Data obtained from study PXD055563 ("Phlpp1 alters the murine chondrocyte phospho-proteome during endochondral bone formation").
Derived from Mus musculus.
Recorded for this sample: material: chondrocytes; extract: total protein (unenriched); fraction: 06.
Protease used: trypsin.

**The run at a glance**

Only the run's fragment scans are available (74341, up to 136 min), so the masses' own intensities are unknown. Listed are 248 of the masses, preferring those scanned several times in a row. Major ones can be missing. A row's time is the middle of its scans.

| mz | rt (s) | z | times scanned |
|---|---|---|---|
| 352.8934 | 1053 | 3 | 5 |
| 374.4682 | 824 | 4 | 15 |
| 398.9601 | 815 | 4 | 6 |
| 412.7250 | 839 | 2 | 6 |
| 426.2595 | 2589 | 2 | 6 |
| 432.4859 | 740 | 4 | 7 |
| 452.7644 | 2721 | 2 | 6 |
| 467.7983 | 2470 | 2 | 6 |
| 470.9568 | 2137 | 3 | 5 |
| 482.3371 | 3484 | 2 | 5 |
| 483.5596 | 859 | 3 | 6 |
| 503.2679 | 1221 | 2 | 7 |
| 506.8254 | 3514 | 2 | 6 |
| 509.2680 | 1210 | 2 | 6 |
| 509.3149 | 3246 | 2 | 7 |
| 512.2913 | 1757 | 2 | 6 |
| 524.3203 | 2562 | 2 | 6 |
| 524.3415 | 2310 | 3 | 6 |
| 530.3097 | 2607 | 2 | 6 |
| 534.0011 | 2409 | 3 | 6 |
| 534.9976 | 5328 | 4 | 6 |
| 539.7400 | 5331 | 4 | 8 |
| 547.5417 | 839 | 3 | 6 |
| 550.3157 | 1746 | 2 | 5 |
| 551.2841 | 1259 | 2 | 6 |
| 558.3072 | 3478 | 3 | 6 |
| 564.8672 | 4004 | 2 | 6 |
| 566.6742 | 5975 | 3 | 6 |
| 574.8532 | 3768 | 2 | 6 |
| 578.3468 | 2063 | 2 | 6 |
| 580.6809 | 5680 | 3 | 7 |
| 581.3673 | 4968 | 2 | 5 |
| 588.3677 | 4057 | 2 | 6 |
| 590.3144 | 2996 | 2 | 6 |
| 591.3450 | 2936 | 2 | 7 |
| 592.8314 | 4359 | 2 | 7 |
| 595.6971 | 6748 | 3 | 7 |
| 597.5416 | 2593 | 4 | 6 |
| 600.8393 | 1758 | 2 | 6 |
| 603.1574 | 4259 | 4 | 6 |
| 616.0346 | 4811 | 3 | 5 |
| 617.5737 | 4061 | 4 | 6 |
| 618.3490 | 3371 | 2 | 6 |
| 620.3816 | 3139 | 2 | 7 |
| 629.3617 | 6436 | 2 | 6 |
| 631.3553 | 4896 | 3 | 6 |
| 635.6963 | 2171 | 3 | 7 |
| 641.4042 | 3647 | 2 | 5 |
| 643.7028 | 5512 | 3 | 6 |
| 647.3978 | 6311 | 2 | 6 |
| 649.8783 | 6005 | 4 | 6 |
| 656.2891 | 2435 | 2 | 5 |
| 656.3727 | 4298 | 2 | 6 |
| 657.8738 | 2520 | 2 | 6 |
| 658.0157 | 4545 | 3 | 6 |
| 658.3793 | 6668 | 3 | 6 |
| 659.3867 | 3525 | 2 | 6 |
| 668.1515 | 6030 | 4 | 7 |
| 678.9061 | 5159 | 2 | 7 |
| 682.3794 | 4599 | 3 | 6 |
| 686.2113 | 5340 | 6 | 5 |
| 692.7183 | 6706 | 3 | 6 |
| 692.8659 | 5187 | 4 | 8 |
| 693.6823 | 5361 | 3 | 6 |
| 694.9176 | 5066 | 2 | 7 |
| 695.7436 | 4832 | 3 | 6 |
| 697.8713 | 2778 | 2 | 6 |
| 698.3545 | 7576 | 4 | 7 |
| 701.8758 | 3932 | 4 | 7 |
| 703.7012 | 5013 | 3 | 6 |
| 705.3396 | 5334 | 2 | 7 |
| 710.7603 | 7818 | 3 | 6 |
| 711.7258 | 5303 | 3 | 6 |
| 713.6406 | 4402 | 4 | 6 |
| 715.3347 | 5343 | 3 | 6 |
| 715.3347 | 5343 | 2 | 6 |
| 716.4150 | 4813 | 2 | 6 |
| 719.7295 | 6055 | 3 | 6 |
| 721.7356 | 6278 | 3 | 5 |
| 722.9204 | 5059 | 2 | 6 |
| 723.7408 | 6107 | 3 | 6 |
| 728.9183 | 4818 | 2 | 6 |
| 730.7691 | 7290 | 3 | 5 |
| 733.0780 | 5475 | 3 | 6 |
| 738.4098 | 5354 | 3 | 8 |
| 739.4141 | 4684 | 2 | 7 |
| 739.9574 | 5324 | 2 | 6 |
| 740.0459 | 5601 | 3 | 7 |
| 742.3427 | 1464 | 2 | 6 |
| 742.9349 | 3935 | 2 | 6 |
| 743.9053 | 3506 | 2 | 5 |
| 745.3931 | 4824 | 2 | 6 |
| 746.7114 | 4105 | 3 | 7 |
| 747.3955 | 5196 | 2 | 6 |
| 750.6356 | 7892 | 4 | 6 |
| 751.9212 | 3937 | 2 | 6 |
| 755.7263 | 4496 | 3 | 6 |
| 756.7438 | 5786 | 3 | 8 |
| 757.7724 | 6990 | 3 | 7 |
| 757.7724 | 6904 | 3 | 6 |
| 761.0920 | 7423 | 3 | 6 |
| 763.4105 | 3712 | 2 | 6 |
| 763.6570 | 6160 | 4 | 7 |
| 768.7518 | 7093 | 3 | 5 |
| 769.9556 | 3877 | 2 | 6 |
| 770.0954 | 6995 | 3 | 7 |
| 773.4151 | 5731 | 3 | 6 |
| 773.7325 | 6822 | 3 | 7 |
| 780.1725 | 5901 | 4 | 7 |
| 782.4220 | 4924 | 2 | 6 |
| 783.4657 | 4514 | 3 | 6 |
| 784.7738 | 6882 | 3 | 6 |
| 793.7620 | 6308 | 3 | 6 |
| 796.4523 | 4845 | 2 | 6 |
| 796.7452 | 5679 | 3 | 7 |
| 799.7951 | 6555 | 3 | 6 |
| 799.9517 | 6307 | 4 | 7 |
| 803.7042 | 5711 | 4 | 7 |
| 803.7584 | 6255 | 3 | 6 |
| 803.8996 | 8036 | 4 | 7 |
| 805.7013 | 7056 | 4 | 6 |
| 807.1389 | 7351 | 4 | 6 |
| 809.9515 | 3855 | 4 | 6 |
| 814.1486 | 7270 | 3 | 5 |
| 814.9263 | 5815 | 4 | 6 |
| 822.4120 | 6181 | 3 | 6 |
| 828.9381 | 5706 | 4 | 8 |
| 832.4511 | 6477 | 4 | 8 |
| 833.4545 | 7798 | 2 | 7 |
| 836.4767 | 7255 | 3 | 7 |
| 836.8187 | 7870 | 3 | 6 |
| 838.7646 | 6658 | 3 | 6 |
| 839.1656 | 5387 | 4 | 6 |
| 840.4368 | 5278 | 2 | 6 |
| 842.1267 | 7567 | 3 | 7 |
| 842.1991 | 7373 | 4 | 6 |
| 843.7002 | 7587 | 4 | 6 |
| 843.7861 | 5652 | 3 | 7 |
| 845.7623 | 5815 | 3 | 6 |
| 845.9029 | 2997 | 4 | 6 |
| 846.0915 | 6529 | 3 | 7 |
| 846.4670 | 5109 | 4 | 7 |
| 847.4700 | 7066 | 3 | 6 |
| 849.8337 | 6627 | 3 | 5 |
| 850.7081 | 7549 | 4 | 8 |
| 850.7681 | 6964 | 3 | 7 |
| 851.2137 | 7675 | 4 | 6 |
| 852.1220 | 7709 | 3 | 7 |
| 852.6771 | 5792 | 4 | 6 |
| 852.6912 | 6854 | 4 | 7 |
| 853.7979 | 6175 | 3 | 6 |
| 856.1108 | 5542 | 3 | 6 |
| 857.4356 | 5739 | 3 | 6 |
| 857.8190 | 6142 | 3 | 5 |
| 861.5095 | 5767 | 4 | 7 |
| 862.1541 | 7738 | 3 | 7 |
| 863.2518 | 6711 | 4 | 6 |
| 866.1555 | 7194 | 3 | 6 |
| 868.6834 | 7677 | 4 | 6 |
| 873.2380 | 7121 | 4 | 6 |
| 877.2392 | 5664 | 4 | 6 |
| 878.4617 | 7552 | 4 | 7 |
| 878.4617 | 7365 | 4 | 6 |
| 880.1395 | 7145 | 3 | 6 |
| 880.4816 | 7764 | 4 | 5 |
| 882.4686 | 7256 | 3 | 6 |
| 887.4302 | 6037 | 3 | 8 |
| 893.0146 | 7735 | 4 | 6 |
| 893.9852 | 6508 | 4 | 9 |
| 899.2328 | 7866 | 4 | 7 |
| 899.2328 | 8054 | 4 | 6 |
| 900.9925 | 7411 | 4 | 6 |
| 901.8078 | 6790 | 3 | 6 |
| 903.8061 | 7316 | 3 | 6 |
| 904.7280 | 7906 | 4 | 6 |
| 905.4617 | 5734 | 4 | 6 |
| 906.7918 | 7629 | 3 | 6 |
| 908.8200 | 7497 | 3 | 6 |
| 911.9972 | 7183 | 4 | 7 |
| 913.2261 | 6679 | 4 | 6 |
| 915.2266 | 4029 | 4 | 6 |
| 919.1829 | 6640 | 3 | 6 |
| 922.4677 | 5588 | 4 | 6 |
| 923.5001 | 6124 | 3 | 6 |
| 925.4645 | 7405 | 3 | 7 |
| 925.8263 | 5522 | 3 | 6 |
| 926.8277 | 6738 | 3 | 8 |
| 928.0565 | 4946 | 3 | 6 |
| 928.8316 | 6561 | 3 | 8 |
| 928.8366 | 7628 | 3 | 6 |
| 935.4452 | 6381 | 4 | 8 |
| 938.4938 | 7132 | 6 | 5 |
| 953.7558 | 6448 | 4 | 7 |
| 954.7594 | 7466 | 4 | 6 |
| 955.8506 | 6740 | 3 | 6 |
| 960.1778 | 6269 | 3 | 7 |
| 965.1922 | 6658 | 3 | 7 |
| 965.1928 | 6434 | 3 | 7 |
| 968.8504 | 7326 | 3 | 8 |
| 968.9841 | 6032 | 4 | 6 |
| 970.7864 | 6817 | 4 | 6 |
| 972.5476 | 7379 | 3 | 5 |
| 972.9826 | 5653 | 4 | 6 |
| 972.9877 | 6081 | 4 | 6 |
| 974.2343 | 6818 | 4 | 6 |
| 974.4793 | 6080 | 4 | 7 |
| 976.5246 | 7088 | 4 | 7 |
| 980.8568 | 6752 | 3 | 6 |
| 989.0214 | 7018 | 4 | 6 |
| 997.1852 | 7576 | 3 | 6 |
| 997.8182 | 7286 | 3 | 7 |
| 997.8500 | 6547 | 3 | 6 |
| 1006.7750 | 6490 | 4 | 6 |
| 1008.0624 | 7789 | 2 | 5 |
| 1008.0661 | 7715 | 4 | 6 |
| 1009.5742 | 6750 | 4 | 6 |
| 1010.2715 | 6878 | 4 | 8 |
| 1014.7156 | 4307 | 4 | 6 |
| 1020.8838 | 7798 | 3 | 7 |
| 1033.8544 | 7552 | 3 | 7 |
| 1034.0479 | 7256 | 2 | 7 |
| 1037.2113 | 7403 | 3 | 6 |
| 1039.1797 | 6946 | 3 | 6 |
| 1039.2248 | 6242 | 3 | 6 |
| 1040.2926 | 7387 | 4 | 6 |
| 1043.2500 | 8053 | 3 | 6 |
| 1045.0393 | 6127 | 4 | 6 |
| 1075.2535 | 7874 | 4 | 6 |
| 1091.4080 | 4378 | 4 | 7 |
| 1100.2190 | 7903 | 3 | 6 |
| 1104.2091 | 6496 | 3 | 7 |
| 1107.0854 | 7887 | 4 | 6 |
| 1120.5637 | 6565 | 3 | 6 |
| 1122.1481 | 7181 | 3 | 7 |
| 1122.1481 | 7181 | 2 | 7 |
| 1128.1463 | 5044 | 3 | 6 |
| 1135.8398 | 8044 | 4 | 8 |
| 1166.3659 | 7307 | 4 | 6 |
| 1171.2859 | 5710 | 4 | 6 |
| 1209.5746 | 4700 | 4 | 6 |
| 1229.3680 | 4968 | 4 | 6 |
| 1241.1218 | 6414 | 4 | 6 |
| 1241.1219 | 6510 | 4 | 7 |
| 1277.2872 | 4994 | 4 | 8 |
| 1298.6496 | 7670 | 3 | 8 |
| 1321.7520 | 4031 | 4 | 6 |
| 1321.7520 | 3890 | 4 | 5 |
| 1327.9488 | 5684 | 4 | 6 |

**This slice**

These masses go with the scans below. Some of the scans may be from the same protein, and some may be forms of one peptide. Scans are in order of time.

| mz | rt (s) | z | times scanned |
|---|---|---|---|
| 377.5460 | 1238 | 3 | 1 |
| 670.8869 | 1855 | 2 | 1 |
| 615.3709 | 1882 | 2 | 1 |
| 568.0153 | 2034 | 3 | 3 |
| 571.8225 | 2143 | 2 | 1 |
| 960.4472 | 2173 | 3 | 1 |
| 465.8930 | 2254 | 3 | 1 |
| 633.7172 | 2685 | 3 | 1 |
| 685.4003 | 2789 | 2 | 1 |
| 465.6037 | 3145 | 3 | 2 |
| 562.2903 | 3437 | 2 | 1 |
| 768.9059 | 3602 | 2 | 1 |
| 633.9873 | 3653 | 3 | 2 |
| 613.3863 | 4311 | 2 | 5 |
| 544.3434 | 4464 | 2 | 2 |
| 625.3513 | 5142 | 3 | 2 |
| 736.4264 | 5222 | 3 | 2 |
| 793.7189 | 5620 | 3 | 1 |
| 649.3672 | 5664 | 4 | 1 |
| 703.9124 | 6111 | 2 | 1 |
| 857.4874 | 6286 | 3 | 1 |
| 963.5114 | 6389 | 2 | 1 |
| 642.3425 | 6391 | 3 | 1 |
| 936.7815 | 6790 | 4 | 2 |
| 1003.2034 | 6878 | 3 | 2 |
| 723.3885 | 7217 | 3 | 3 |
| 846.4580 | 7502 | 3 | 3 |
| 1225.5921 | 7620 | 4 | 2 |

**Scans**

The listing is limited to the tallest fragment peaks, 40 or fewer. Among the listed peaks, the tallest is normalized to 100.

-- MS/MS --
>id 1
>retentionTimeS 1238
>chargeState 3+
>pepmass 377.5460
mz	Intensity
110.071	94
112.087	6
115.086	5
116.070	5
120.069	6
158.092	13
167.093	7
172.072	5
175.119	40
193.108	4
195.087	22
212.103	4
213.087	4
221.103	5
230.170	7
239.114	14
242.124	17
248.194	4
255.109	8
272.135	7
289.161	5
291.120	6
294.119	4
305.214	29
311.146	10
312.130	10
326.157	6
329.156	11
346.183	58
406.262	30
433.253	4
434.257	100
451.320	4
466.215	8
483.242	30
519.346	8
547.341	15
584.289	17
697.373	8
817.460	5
Peak labels: 175.119 y(1) +R, 289.161 y(2) +N, 346.183 y(3) +G, 483.242 y(4) +H, 242.124 y(4)^2+, 584.289 y(5) +T, 697.373 y(6) +I, 434.257 b(1) +(tmtpro)-E, 547.341 b(2) +I, 158.092 y(1)-17, 272.135 y(2)-17, 329.156 y(3)-17, 466.215 y(4)-17, 406.262 a(1), 519.346 a(2), 167.093 HG-28 internal, 172.072 GN internal, 195.087 HG internal, 221.103 TH-18 internal, 239.114 TH internal, 110.071 immonium H, 112.087 immonium R-17, 305.214 intact tag
Sequence: (tmtpro)-EITHGNR
Certainty: 0.99
Source protein: Large ribosomal subunit protein mL49 (Mrpl49, Q9CQ40)

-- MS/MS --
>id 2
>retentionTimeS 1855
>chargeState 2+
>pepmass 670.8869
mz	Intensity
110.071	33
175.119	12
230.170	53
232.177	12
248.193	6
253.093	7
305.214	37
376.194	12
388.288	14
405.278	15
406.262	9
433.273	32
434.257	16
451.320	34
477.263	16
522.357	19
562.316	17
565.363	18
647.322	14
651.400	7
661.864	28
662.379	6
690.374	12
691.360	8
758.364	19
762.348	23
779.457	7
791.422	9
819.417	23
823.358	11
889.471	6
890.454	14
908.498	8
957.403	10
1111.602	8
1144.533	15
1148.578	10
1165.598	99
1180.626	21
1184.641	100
Peak labels: 451.320 y(1) +K(tmtpro), 522.357 y(2) +A, 779.457 y(4) +EQ, 908.498 y(5) +E, 433.273 b(2) +(tmtpro)-AG, 562.316 b(3) +E, 691.360 b(4) +E, 819.417 b(5) +Q, 890.454 b(6) +A, 405.278 a(2), 791.422 a(5), 662.379 precursor-17^2+, 305.214 intact tag
Sequence: (tmtpro)-AGEEQAK(tmtpro)
Certainty: 0.95
Source protein: Centrosomal protein of 290 kDa (Cep290, Q6A078)

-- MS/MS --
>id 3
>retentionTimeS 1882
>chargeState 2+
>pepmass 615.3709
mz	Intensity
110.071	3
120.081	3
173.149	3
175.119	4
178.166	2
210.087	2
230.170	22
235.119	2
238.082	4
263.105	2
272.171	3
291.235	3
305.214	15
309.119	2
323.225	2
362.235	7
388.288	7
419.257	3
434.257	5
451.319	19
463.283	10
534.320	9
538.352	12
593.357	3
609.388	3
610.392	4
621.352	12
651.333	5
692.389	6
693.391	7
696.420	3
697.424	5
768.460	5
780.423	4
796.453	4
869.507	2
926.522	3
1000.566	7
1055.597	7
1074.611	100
Peak labels: 451.319 y(1) +K(tmtpro), 538.352 y(2) +S, 609.388 y(3) +A, 696.420 y(4) +S, 463.283 b(2) +(tmtpro)-AS, 534.320 b(3) +A, 621.352 b(4) +S, 692.389 b(5) +A, 593.357 a(4), 305.214 intact tag
Sequence: (tmtpro)-ASASASK(tmtpro)
Certainty: 0.99
Source protein: Myotubularin (Mtm1, Q9Z2C5)

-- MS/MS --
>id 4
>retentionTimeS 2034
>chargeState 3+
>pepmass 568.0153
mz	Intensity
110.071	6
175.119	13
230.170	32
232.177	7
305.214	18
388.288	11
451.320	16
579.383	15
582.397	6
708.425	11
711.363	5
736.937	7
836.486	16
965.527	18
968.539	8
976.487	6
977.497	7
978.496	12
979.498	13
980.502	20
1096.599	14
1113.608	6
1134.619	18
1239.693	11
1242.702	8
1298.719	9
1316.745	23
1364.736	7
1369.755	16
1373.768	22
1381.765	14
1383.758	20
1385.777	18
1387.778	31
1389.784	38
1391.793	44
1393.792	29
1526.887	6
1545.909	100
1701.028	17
Peak labels: 451.320 y(1) +K(tmtpro), 579.383 y(3) +AG, 708.425 y(4) +E, 836.486 y(5) +Q, 305.214 intact tag
Sequence: (tmtpro)-EK(tmtpro)QEAGK(tmtpro)
Certainty: 0.75
Other contenders: (tmtpro)-AK(tmtpro)EGEQK(tmtpro) (0.15)
More than one peptide fits the precursor and some of the fragments.
Source protein: 1-phosphatidylinositol 4,5-bisphosphate phosphodiesterase eta-1 (Plch1, Q4KWH5), if the peptide is right

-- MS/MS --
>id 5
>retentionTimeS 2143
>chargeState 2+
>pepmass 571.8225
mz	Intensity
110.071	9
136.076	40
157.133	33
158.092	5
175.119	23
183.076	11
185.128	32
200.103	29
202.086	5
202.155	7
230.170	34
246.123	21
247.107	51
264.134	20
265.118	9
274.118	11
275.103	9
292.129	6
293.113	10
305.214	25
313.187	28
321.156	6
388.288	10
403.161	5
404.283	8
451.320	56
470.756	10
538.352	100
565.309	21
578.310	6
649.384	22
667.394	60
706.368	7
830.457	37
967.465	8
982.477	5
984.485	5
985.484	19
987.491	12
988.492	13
Peak labels: 451.320 y(1) +K(tmtpro), 538.352 y(2) +S, 667.394 y(3) +E, 830.457 y(4) +Y, 185.128 b(2) +LA, 313.187 b(3) +Q, 649.384 y(3)-18, 470.756 y(5)-18^2+, 157.133 a(2), 200.103 AQ internal, 264.134 QY-28 internal, 265.118 YE-28 internal, 275.103 YE-18 internal, 292.129 QY internal, 293.113 YE internal, 136.076 immonium Y, 305.214 intact tag
Sequence: LAQYESK(tmtpro)
Certainty: 0.98
Source protein: Elongation factor 1-beta (Eef1b, O70251)

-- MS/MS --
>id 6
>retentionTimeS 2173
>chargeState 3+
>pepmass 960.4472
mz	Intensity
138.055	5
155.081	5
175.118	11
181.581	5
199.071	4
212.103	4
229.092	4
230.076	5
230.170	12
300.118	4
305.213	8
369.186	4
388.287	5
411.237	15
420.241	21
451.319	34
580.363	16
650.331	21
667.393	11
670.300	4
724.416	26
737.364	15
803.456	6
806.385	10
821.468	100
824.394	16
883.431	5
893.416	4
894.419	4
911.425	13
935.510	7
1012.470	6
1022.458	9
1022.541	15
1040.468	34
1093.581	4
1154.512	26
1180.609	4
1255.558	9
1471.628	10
Peak labels: 451.319 y(1) +K(tmtpro), 580.363 y(2) +E, 667.393 y(3) +S, 724.416 y(4) +G, 821.468 y(5) +P, 411.237 y(5)^2+, 935.510 y(6) +N, 1022.541 y(7) +S, 1093.581 y(8) +A, 1180.609 y(9) +S, 420.241 b(1) +(tmtpro)-D, 650.331 b(3) +TE, 737.364 b(4) +S, 824.394 b(5) +S, 911.425 b(6) +S, 1040.468 b(7) +E, 1154.512 b(8) +N, 1255.558 b(9) +T, 1471.628 b(11) +TD, 803.456 y(5)-18, 806.385 b(5)-18, 893.416 b(6)-18, 1022.458 b(7)-18, 883.431 a(6), 1012.470 a(7), 155.081 PG internal, 212.103 NP internal, 229.092 NN internal, 230.076 DN internal, 305.213 intact tag, 894.419 b(6)-18 isotope
Sequence: (tmtpro)-DTESSSENTTDNNSASNPGSEK(tmtpro)
Certainty: 0.99
Source protein: Trinucleotide repeat-containing gene 6B protein (Tnrc6b, Q8BKI2)

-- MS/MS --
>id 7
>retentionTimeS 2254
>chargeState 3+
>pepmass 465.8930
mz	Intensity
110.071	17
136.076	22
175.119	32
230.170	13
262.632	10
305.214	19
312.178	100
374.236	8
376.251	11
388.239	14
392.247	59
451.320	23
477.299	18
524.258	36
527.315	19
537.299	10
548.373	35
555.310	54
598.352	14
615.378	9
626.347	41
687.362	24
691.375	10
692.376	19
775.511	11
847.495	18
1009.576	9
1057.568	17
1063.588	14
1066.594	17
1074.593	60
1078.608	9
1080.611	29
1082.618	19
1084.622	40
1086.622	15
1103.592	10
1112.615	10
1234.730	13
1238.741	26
Peak labels: 175.119 y(1) +R, 312.178 y(2) +H, 524.258 y(4) +PD, 262.632 y(4)^2+, 392.247 b(1) +(tmtpro)-S, 555.310 b(2) +Y, 626.347 b(3) +A, 537.299 b(2)-18, 527.315 a(2), 598.352 a(3), 110.071 immonium H, 136.076 immonium Y, 305.214 intact tag
Sequence: (tmtpro)-SYAMDPDHR
Certainty: 0.99
Source protein: AP-3 complex subunit beta-1 (Ap3b1, Q9Z1T1)

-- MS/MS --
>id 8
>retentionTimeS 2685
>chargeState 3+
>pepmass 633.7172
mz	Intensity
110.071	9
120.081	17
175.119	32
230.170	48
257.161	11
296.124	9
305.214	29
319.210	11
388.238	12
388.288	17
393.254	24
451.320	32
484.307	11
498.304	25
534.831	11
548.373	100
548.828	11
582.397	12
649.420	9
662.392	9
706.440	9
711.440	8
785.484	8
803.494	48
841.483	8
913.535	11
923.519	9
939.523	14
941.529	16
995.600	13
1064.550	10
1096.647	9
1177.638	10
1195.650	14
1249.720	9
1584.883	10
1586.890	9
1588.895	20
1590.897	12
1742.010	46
Peak labels: 451.320 y(1) +K(tmtpro), 548.373 y(2) +P, 649.420 y(3) +T, 706.440 y(4) +G, 803.494 y(5) +P, 995.600 b(3) +(tmtpro)-K(tmtpro)EE, 498.304 b(3)^2+, 1096.647 b(4) +T, 548.828 b(4)^2+, 785.484 y(5)-18, 305.214 intact tag
Sequence: (tmtpro)-K(tmtpro)EETPGTPK(tmtpro)
Certainty: 0.99
Source protein: Translocation protein SEC62 (Sec62, Q8BU14)

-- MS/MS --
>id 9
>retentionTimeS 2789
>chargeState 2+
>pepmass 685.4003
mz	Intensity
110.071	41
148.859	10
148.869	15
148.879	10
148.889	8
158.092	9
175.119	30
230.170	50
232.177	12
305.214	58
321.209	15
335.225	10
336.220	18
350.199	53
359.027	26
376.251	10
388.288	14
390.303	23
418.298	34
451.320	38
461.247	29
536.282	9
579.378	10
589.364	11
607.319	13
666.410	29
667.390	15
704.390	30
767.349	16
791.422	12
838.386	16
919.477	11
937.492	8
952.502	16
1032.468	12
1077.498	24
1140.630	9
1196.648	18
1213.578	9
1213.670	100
Peak labels: 451.320 y(1) +K(tmtpro), 579.378 y(2) +Q, 666.410 y(3) +S, 952.502 y(6) +GND, 418.298 b(1) +(tmtpro)-L, 589.364 b(3) +GN, 704.390 b(4) +D, 791.422 b(5) +S, 919.477 b(6) +Q, 390.303 a(1), 305.214 intact tag
Sequence: (tmtpro)-LGNDSQK(tmtpro)
Certainty: 0.99
Source protein: Adenylyltransferase and sulfurtransferase MOCS3 (Mocs3, A2BDX3)

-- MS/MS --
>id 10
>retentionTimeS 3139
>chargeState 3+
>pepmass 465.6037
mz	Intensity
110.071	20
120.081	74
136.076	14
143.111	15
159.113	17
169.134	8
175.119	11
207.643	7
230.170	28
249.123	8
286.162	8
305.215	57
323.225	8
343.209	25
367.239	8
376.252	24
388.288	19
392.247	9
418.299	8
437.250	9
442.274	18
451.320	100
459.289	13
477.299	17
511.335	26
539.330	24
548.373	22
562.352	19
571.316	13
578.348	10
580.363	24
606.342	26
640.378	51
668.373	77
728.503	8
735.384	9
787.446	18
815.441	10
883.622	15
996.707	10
Peak labels: 451.320 y(1) +K(tmtpro), 580.363 y(2) +E, 343.209 b(3) +SVR, 539.330 b(5) +PV, 668.373 b(6) +E, 815.441 b(7) +F, 562.352 y(2)-18, 159.113 a(2), 511.335 a(5), 640.378 a(6), 787.446 a(7), 120.081 immonium F, 305.215 intact tag
Sequence: SVRPVEFEK(tmtpro)
Certainty: 0.99
Source protein: Matrilin-1 (Matn1, P51942)

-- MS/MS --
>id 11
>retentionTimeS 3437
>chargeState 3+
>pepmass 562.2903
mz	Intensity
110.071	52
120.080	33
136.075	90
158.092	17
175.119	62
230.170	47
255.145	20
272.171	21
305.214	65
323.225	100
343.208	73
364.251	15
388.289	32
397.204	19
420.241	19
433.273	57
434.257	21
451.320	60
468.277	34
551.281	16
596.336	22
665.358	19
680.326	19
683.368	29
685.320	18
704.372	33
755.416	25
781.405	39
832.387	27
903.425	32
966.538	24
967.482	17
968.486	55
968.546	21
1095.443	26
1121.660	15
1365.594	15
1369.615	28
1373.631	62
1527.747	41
Peak labels: 175.119 y(1) +R, 685.320 y(5), 832.387 y(6) +F, 903.425 y(7) +A, 433.273 b(1) +(tmtpro)-Q, 596.336 b(2) +Y, 683.368 b(3) +S, 158.092 y(1)-17, 665.358 b(3)-18, 110.071 immonium H, 120.080 immonium F, 136.075 immonium Y, 305.214 intact tag
Sequence: (tmtpro)-QYSVAFC(cam)NHVR
Certainty: 0.99
Source protein: Protein Niban 1 (Niban1, Q3UW53)

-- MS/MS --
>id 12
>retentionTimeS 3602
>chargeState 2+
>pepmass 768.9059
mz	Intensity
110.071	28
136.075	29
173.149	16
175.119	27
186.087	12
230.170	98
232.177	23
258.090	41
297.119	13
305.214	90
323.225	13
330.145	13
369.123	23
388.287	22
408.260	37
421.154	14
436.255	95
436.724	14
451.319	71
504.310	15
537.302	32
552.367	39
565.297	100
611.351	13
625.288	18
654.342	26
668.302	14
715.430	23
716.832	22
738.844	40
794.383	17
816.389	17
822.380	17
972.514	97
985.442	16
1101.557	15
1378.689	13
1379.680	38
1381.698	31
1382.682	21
Peak labels: 451.319 y(1) +K(tmtpro), 552.367 y(2) +T, 715.430 y(3) +Y, 972.514 y(5) +PC(cam), 1101.557 y(6) +E, 436.255 b(1) +(tmtpro)-M, 565.297 b(2) +E, 822.380 b(4) +PC(cam), 985.442 b(5) +Y, 408.260 a(1), 537.302 a(2), 794.383 a(4), 258.090 PC(cam) internal, 421.154 PC(cam)Y internal, 136.075 immonium Y, 305.214 intact tag
Sequence: (tmtpro)-MEPC(cam)YTK(tmtpro)
Certainty: 0.99
Source protein: Protein Niban 1 (Niban1, Q3UW53)

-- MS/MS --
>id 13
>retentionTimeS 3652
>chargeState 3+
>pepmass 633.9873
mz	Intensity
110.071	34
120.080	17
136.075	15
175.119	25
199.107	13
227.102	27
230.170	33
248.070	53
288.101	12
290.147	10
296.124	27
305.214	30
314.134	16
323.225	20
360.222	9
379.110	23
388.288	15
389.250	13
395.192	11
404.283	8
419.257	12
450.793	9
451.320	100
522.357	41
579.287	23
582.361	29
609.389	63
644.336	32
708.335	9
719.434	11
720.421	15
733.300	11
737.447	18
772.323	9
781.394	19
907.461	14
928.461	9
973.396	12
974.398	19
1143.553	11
Peak labels: 451.320 y(1) +K(tmtpro), 522.357 y(2) +A, 609.389 y(3) +S, 737.447 y(4) +Q, 248.070 b(2) +SC(cam), 379.110 b(3) +M, 719.434 y(4)-18, 720.421 y(4)-17, 360.222 y(4)-18^2+, 733.300 b(7)-18, 296.124 PES-18 internal, 314.134 PES internal, 305.214 intact tag
Sequence: SC(cam)MLTGTPESVQSAK(tmtpro)
Certainty: 0.90
Source protein: Far upstream element-binding protein 1 (Fubp1, Q91WJ8)

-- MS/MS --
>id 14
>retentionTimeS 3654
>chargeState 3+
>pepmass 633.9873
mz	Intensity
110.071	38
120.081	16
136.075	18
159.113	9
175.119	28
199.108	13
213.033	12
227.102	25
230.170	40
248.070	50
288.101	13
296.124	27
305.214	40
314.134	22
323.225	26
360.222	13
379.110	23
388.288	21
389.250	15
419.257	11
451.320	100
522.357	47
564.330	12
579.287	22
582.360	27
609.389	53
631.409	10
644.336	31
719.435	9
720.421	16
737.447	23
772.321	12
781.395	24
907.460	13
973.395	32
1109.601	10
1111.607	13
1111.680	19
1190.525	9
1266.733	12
Same precursor as scan 13 and at about the same time. The peaks in common include scan 13's b(2), b(3), y(1), y(2), y(3) and y(4).
Peak labels: 451.320 y(1) +K(tmtpro), 522.357 y(2) +A, 609.389 y(3) +S, 737.447 y(4) +Q, 248.070 b(2) +SC(cam), 379.110 b(3) +M, 719.435 y(4)-18, 720.421 y(4)-17, 360.222 y(4)-18^2+, 296.124 PES-18 internal, 314.134 PES internal, 305.214 intact tag
Sequence: SC(cam)MLTGTPESVQSAK(tmtpro)
Certainty: 0.90
Source protein: Far upstream element-binding protein 1 (Fubp1, Q91WJ8)

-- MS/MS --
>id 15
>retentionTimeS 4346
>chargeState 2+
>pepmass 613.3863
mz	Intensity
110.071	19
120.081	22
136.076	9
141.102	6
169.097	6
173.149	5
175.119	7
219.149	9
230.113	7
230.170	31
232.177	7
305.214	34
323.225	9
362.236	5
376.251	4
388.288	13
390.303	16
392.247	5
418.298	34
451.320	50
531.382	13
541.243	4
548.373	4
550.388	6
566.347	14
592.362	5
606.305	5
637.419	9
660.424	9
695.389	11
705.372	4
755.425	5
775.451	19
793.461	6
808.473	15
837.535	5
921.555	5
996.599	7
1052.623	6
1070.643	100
Peak labels: -
Sequence: no peptide assigned

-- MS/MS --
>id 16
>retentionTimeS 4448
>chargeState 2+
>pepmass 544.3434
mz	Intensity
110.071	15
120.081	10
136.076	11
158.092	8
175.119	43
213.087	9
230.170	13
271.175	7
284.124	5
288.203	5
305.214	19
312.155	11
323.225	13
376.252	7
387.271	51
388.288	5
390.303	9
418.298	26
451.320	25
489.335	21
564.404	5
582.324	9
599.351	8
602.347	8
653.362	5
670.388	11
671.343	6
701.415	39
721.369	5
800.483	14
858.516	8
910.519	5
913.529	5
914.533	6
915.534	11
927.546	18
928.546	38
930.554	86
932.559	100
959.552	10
Peak labels: 175.119 y(1) +R, 288.203 y(2) +L, 387.271 y(3) +V, 599.351 y(5) +PD, 670.388 y(6) +A, 418.298 b(1) +(tmtpro)-I, 489.335 b(2) +A, 701.415 b(4) +PD, 800.483 b(5) +V, 158.092 y(1)-17, 271.175 y(2)-17, 582.324 y(5)-17, 653.362 y(6)-17, 390.303 a(1), 284.124 APD internal, 312.155 PDV internal, 305.214 intact tag
Sequence: (tmtpro)-IAPDVLR
Certainty: 0.70
Source protein: AP-3 complex subunit beta-1 (Ap3b1, Q9Z1T1) (or a close relative), if the peptide is right

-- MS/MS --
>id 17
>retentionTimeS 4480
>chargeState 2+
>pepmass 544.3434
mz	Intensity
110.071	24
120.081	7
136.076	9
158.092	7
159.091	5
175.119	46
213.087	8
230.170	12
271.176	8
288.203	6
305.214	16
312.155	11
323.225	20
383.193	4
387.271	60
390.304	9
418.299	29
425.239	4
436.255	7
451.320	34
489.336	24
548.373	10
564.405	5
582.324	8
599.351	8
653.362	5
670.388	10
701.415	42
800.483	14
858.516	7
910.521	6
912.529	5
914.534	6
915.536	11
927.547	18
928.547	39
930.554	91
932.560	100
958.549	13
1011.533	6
Peak labels: 175.119 y(1) +R, 288.203 y(2) +L, 387.271 y(3) +V, 599.351 y(5) +PD, 670.388 y(6) +A, 418.299 b(1) +(tmtpro)-I, 489.336 b(2) +A, 701.415 b(4) +PD, 800.483 b(5) +V, 158.092 y(1)-17, 271.176 y(2)-17, 582.324 y(5)-17, 653.362 y(6)-17, 390.304 a(1), 312.155 PDV internal, 383.193 APDV internal, 425.239 PDVL internal, 305.214 intact tag
Sequence: (tmtpro)-IAPDVLR
Certainty: 0.75
Source protein: AP-3 complex subunit beta-1 (Ap3b1, Q9Z1T1) (or a close relative), if the peptide is right

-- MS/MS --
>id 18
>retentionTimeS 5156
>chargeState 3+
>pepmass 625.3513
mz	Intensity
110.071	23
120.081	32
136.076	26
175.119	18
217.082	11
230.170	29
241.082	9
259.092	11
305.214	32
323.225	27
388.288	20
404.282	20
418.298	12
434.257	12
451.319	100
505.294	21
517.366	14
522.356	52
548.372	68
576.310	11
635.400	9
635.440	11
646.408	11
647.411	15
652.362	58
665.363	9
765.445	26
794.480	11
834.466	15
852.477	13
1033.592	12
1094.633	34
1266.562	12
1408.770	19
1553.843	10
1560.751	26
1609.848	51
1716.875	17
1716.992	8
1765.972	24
Peak labels: 451.319 y(1) +K(tmtpro), 522.356 y(2) +A, 635.440 y(3) +I, 434.257 b(1) +(tmtpro)-E, 505.294 b(2) +A, 652.362 b(3) +F, 765.445 b(4) +I, 852.477 b(5) +S, 834.466 b(5)-18, 120.081 immonium F, 305.214 intact tag
Sequence: (tmtpro)-EAFISEEEIAK(tmtpro)
Certainty: 0.99
Source protein: Chromosome alignment-maintaining phosphoprotein 1 (Champ1, Q8K327)

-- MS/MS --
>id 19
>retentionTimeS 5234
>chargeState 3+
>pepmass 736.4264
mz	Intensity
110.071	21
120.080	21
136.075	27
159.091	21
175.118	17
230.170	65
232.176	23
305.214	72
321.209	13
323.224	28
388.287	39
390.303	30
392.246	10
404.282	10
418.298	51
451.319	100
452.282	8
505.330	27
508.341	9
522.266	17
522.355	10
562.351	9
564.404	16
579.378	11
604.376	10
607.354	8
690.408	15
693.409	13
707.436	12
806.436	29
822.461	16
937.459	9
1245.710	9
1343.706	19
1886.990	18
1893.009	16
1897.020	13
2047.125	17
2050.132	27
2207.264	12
Peak labels: 451.319 y(1) +K(tmtpro), 579.378 y(2) +Q, 707.436 y(3) +Q, 822.461 y(4) +D, 418.298 b(1) +(tmtpro)-L, 604.376 b(2) +W, 806.436 b(4) +SD, 693.409 b(6)^2+ +FK(tmtpro), 562.351 y(2)-17, 690.408 y(3)-17, 390.303 a(1), 2207.264 precursor, 120.080 immonium F, 159.091 immonium W, 305.214 intact tag
Sequence: (tmtpro)-LWSDFK(tmtpro)DQQK(tmtpro)
Certainty: 0.99
Source protein: Probable ATP-dependent RNA helicase DDX46 (Ddx46, Q569Z5)

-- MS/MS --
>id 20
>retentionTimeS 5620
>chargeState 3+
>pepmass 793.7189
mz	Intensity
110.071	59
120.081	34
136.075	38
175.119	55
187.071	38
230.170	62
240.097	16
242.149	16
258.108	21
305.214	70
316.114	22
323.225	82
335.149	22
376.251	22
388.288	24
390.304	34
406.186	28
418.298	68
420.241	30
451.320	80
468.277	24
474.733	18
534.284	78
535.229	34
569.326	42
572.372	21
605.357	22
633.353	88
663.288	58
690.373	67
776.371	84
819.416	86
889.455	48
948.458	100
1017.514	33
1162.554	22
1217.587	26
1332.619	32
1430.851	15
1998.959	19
Peak labels: 175.119 y(1) +R, 335.149 y(2) +C(cam), 406.186 y(3) +A, 535.229 y(4) +E, 663.288 y(5) +Q, 776.371 y(6) +I, 889.455 y(7) +L, 1017.514 y(8) +Q, 1217.587 y(10) +AE, 1332.619 y(11) +D, 420.241 b(1) +(tmtpro)-D, 534.284 b(2) +N, 633.353 b(3) +V, 690.373 b(4) +G, 819.416 b(5) +E, 948.458 b(6) +E, 1162.554 b(8) +VD, 605.357 a(3), 187.071 GE internal, 240.097 EQ-18 internal, 242.149 QL internal, 258.108 EQ internal, 316.114 GEE internal, 305.214 intact tag
Sequence: (tmtpro)-DNVGEEVDAEQLIQEAC(cam)R
Certainty: 0.99
Source protein: Deoxynucleotidyltransferase terminal-interacting protein 1 (Dnttip1, Q99LB0)

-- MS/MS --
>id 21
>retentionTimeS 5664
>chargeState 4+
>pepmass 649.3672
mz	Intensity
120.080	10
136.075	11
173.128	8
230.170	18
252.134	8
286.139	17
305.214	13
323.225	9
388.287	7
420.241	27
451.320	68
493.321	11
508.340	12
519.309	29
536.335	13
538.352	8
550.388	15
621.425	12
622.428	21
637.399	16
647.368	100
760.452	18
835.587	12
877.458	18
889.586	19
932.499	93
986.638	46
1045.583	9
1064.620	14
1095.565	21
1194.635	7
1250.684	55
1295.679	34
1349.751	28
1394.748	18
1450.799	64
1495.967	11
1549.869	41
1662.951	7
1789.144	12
Peak labels: 451.320 y(1) +K(tmtpro), 538.352 y(2) +S, 1064.620 y(6), 1250.684 y(8) +GE, 1349.751 y(9) +V, 1450.799 y(10) +T, 1549.869 y(11) +V, 1662.951 y(12) +I, 420.241 b(1) +(tmtpro)-D, 519.309 b(2) +V, 647.368 b(3) +Q, 760.452 b(4) +I, 932.499 b(6) +GD, 1045.583 b(7) +I, 286.139 IGD internal, 305.214 intact tag
Sequence: (tmtpro)-DVQIGDIVTVGEC(cam)RPLSK(tmtpro)
Certainty: 0.99
Source protein: Small ribosomal subunit protein uS17 (Rps11, P62281)

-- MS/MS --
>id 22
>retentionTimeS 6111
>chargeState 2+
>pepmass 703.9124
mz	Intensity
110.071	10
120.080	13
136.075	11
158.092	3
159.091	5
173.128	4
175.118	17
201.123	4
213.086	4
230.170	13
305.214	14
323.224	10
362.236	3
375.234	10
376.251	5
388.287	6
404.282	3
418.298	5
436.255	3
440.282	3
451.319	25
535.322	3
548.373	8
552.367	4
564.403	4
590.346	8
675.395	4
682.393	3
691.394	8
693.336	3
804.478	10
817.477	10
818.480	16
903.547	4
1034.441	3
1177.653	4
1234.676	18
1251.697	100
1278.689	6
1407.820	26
Peak labels: 175.118 y(1) +R, 375.234 y(3) +SI, 817.477 y(7), 362.236 b(1) +(tmtpro)-G, 590.346 b(3) +LD, 691.394 b(4) +T, 804.478 b(5) +L, 903.547 b(6) +V, 158.092 y(1)-17, 305.214 intact tag
Sequence: (tmtpro)-GLDTLVESIR
Certainty: 0.99
Source protein: B-cell lymphoma/leukemia 10 (Bcl10, Q9Z0H7)

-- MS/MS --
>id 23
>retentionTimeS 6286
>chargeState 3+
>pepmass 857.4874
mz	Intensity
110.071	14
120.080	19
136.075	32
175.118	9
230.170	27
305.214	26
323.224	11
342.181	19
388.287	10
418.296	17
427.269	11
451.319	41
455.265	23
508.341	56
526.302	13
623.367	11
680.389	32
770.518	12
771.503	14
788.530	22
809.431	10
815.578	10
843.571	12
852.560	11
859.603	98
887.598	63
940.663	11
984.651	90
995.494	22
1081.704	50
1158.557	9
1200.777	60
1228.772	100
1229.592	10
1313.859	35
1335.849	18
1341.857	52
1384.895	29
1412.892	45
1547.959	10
Peak labels: 451.319 y(1) +K(tmtpro), 508.341 y(2) +G, 623.367 y(3) +D, 680.389 y(4) +G, 809.431 y(5) +E, 995.494 y(7) +GE, 1158.557 y(8) +Y, 1229.592 y(9) +A, 788.530 b(4), 887.598 b(5) +V, 984.651 b(6) +P, 1081.704 b(7) +P, 1228.772 b(8) +F, 1341.857 b(9) +L, 1412.892 b(10) +A, 770.518 b(4)-18, 771.503 b(4)-17, 859.603 a(5), 1200.777 a(8), 1313.859 a(9), 1384.895 a(10), 342.181 PPF internal, 455.265 PPFL internal, 526.302 PPFLA internal, 120.080 immonium F, 136.075 immonium Y, 305.214 intact tag
Sequence: (tmtpro)-RIITVPPFLAYGEEGDGK(tmtpro)
Certainty: 0.99
Source protein: Peptidyl-prolyl cis-trans isomerase FKBP9 (Fkbp9, Q9Z247)

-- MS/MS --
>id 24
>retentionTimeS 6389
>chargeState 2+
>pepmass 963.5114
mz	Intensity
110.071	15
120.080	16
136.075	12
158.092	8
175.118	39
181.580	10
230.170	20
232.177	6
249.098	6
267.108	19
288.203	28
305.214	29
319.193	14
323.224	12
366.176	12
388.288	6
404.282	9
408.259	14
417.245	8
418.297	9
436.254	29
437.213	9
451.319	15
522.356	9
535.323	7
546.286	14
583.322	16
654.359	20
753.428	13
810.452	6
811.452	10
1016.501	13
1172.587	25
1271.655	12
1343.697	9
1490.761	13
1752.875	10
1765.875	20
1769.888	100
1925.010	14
Peak labels: 175.118 y(1) +R, 288.203 y(2) +L, 417.245 y(3) +E, 546.286 y(4) +E, 1016.501 y(9), 1172.587 y(11) +GV, 1271.655 y(12) +V, 436.254 b(1) +(tmtpro)-M, 583.322 b(2) +F, 654.359 b(3) +A, 753.428 b(4) +V, 810.452 b(5) +G, 158.092 y(1)-17, 1490.761 b(12)-18, 408.259 a(1), 1925.010 precursor, 120.080 immonium F, 305.214 intact tag, 811.452 b(5) isotope
Sequence: (tmtpro)-MFAVGVGNAVEEELR picked at isotope +1
Certainty: 0.99
Source protein: Matrilin-1 (Matn1, P51942)

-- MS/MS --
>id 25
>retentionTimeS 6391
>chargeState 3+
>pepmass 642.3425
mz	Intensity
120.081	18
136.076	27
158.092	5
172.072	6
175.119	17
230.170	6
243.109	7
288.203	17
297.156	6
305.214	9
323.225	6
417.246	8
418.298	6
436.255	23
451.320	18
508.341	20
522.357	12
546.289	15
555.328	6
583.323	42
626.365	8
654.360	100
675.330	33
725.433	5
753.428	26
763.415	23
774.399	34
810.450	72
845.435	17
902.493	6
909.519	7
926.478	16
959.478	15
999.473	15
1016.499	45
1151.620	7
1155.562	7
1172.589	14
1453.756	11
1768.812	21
Peak labels: 175.119 y(1) +R, 288.203 y(2) +L, 417.246 y(3) +E, 546.289 y(4) +E, 675.330 y(5) +E, 774.399 y(6) +V, 845.435 y(7) +A, 959.478 y(8) +N, 1016.499 y(9) +G, 1172.589 y(11) +GV, 436.255 b(1) +(tmtpro)-M, 583.323 b(2) +F, 654.360 b(3) +A, 753.428 b(4) +V, 810.450 b(5) +G, 909.519 b(6) +V, 1151.620 b(9) +GNA, 158.092 y(1)-17, 999.473 y(9)-17, 1155.562 y(11)-17, 555.328 a(2), 626.365 a(3), 725.433 a(4), 172.072 GN internal, 243.109 GNA internal, 120.081 immonium F, 305.214 intact tag
Sequence: (tmtpro)-MFAVGVGNAVEEELR
Certainty: 0.99
Source protein: Matrilin-1 (Matn1, P51942)

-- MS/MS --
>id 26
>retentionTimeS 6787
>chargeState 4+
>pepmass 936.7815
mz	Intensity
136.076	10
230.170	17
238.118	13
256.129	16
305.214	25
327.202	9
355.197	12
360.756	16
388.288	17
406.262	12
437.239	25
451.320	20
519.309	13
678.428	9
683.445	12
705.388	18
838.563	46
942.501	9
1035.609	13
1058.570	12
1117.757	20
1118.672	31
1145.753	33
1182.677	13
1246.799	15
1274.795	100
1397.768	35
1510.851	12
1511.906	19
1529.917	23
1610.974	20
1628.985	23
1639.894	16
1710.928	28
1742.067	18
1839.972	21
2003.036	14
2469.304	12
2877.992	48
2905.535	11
Peak labels: 451.320 y(1) +K(tmtpro), 360.756 y(3)^2+ +IR, 1035.609 y(6) +AED, 1182.677 y(7) +F, 1397.768 y(9) +SQ, 1510.851 y(10) +L, 1639.894 y(11) +E, 1710.928 y(12) +A, 1839.972 y(13) +E, 2003.036 y(14) +Y, 1058.570 y(15)^2+ +L, 406.262 b(1) +(tmtpro)-T, 838.563 b(2) +K(tmtpro), 1145.753 b(5) +PPL, 1274.795 b(6) +E, 1529.917 b(9) +PGT, 1628.985 b(10) +V, 1742.067 b(11) +L, 1511.906 b(9)-18, 1610.974 b(10)-18, 1117.757 a(5), 1246.799 a(6), 238.118 PGT-18 internal, 256.129 PGT internal, 355.197 PGTV internal, 437.239 PPLE internal, 136.076 immonium Y, 305.214 intact tag
Sequence: (tmtpro)-TK(tmtpro)PPLEPGTVLYEAELSQFAEDIRK(tmtpro)
Certainty: 0.99
Source protein: Protein Niban 1 (Niban1, Q3UW53)

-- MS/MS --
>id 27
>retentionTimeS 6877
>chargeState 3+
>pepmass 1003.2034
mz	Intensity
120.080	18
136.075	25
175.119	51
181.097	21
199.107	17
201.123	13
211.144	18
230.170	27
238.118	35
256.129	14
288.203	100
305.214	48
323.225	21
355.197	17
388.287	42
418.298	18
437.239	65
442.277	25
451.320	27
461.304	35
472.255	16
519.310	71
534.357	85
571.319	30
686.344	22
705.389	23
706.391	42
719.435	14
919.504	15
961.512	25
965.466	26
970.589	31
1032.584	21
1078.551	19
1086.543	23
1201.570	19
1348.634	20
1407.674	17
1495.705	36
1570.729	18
Peak labels: 175.119 y(1) +R, 288.203 y(2) +I, 965.466 y(8), 1078.551 y(9) +L, 1407.674 y(12) +EAE, 1570.729 y(13) +Y, 534.357 b(2) +TK(tmtpro), 970.589 b(6), 719.435 b(11)^2+, 238.118 PGT-18 internal, 256.129 PGT internal, 355.197 PGTV internal, 437.239 PPLE internal, 120.080 immonium F, 136.075 immonium Y, 305.214 intact tag
Sequence: TK(tmtpro)PPLEPGTVLYEAELSQFAEDIR
Certainty: 0.90
Source protein: Protein Niban 1 (Niban1, Q3UW53)

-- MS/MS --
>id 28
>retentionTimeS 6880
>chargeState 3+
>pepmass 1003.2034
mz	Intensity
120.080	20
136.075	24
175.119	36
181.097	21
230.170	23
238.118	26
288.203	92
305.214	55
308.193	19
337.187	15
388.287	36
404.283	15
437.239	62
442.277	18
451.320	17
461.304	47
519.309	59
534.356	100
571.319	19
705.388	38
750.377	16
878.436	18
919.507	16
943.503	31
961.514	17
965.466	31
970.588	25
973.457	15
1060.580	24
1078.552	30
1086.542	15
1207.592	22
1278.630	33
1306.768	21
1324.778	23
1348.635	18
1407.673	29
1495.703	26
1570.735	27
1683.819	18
Same precursor as scan 27 and at about the same time. Shared peaks include scan 27's b(2), b(6), y(1), y(2), y(8), y(9), y(12) and y(13).
Peak labels: 175.119 y(1) +R, 288.203 y(2) +I, 750.377 y(6), 878.436 y(7) +Q, 965.466 y(8) +S, 1078.552 y(9) +L, 1207.592 y(10) +E, 1278.630 y(11) +A, 1407.673 y(12) +E, 1570.735 y(13) +Y, 1683.819 y(14) +L, 534.356 b(2) +TK(tmtpro), 970.588 b(6), 1324.778 b(10), 1306.768 b(10)-18, 437.239 PPLE internal, 120.080 immonium F, 136.075 immonium Y, 305.214 intact tag
Sequence: TK(tmtpro)PPLEPGTVLYEAELSQFAEDIR
Certainty: 0.99
Source protein: Protein Niban 1 (Niban1, Q3UW53)

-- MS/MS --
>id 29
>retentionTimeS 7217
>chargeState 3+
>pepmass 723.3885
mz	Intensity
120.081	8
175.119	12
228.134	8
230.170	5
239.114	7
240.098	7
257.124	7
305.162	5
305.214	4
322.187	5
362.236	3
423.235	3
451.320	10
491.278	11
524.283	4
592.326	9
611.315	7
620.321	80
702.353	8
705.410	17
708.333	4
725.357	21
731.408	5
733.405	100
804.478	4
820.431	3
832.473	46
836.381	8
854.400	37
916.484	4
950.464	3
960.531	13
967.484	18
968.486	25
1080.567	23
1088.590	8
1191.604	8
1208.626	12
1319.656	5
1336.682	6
Peak labels: 175.119 y(1) +R, 322.187 y(2) +F, 423.235 y(3) +T, 524.283 y(4) +T, 611.315 y(5) +S, 725.357 y(6) +N, 854.400 y(7) +E, 967.484 y(8) +I, 1080.567 y(9) +L, 1208.626 y(10) +Q, 1336.682 y(11) +Q, 362.236 b(1) +(tmtpro)-G, 491.278 b(2) +E, 620.321 b(3) +E, 733.405 b(4) +I, 832.473 b(5) +V, 960.531 b(6) +Q, 1088.590 b(7) +Q, 305.162 y(2)-17, 708.333 y(6)-17, 836.381 y(7)-18, 950.464 y(8)-17, 1191.604 y(10)-17, 1319.656 y(11)-17, 592.326 a(3), 705.410 a(4), 804.478 a(5), 228.134 VQ internal, 257.124 QQ internal, 120.081 immonium F, 305.214 intact tag
Sequence: (tmtpro)-GEEIVQQLIENSTTFR
Certainty: 0.99
Source protein: tRNA (adenine(58)-N(1))-methyltransferase non-catalytic subunit TRM6 (Trmt6, Q8CE96)

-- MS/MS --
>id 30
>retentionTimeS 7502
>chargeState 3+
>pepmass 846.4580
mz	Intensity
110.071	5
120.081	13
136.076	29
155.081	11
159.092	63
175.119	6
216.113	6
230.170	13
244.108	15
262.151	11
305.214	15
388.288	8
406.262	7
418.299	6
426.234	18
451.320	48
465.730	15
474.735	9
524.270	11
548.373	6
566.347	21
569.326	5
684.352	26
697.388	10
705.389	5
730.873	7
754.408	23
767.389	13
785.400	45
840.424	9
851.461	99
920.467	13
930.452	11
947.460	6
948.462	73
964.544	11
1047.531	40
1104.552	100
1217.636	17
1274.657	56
Peak labels: 451.320 y(1) +K(tmtpro), 566.347 y(2) +D, 697.388 y(3) +M, 754.408 y(4) +G, 851.461 y(5) +P, 426.234 y(5)^2+, 964.544 y(6) +I, 406.262 b(1) +(tmtpro)-T, 569.326 b(2) +Y, 684.352 b(3) +D, 785.400 b(4) +T, 948.462 b(5) +Y, 1047.531 b(6) +V, 1104.552 b(7) +G, 1217.636 b(8) +I, 1274.657 b(9) +G, 767.389 b(4)-18, 930.452 b(5)-18, 920.467 a(5), 155.081 PG internal, 216.113 GW-28 internal, 244.108 GW internal, 136.076 immonium Y, 159.092 immonium W, 305.214 intact tag
Sequence: (tmtpro)-TYDTYVGIGWLIPGMDK(tmtpro)
Certainty: 0.99
Source protein: Peptidyl-prolyl cis-trans isomerase FKBP9 (Fkbp9, Q9Z247)

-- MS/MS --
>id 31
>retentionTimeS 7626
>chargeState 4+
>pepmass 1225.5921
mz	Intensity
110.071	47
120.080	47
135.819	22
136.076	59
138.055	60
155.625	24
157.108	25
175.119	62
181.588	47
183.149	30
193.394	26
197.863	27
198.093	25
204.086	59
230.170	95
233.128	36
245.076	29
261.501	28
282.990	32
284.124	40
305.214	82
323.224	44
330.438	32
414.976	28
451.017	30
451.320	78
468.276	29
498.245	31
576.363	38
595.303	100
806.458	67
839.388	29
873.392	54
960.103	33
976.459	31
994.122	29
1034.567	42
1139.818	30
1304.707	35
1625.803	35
Peak labels: -
Sequence: unknown

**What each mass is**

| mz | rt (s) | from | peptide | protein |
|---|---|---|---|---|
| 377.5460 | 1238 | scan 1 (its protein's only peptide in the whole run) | (tmtpro)-EITHGNR | Mrpl49 (rests on one peptide) |
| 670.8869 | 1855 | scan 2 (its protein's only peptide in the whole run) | (tmtpro)-AGEEQAK(tmtpro) | Cep290 (rests on one peptide) |
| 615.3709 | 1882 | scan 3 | (tmtpro)-ASASASK(tmtpro) | Mtm1 |
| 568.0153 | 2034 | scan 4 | (tmtpro)-EK(tmtpro)QEAGK(tmtpro) (uncertain) | Plch1, if the peptide is right |
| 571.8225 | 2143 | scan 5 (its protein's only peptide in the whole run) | LAQYESK(tmtpro) | Eef1b (rests on one peptide) |
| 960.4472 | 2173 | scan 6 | (tmtpro)-DTESSSENTTDNNSASNPGSEK(tmtpro) | Tnrc6b |
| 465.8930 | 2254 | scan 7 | (tmtpro)-SYAMDPDHR | Ap3b1 |
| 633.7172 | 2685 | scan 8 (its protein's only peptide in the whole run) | (tmtpro)-K(tmtpro)EETPGTPK(tmtpro) | Sec62 (rests on one peptide) |
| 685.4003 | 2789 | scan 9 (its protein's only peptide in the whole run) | (tmtpro)-LGNDSQK(tmtpro) | Mocs3 (rests on one peptide) |
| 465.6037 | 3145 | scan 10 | SVRPVEFEK(tmtpro) | Matn1 |
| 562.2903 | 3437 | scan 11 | (tmtpro)-QYSVAFC(cam)NHVR | Niban1 |
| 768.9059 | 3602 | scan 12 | (tmtpro)-MEPC(cam)YTK(tmtpro) | Niban1 |
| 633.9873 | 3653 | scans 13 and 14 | SC(cam)MLTGTPESVQSAK(tmtpro) | Fubp1 |
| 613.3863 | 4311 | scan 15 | unlabelled | - |
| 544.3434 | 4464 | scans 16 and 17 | (tmtpro)-IAPDVLR (uncertain) | Ap3b1 (or a close relative), if the peptide is right |
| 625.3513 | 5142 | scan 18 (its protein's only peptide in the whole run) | (tmtpro)-EAFISEEEIAK(tmtpro) | Champ1 (rests on one peptide) |
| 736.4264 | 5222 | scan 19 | (tmtpro)-LWSDFK(tmtpro)DQQK(tmtpro) | Ddx46 |
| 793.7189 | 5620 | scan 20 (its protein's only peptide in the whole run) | (tmtpro)-DNVGEEVDAEQLIQEAC(cam)R | Dnttip1 (rests on one peptide) |
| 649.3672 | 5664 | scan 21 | (tmtpro)-DVQIGDIVTVGEC(cam)RPLSK(tmtpro) | Rps11 |
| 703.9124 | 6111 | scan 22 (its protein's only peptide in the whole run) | (tmtpro)-GLDTLVESIR | Bcl10 (rests on one peptide) |
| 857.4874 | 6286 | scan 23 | (tmtpro)-RIITVPPFLAYGEEGDGK(tmtpro) | Fkbp9 |
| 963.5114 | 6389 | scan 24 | (tmtpro)-MFAVGVGNAVEEELR picked at isotope +1 | Matn1 |
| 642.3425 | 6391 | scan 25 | (tmtpro)-MFAVGVGNAVEEELR | Matn1 |
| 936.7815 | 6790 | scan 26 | (tmtpro)-TK(tmtpro)PPLEPGTVLYEAELSQFAEDIRK(tmtpro) | Niban1 |
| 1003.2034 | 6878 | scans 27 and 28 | TK(tmtpro)PPLEPGTVLYEAELSQFAEDIR | Niban1 |
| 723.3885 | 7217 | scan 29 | (tmtpro)-GEEIVQQLIENSTTFR | Trmt6 |
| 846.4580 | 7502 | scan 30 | (tmtpro)-TYDTYVGIGWLIPGMDK(tmtpro) | Fkbp9 |
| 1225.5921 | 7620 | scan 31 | unlabelled | - |

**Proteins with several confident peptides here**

- Scans 10, 24 and 25: 2 peptides of Matrilin-1 (Matn1, P51942). These scans cover residues 55-63 and 410-424 of its 500 residues.
- Scans 11, 12, 26, 27 and 28: 4 peptides of Protein Niban 1 (Niban1, Q3UW53). These scans cover residues 35-45, 61-85 and 405-411 of its 926 residues.
- Scans 23 and 30: 2 peptides of Peptidyl-prolyl cis-trans isomerase FKBP9 (Fkbp9, Q9Z247). These scans cover residues 192-208 and 219-236 of its 570 residues.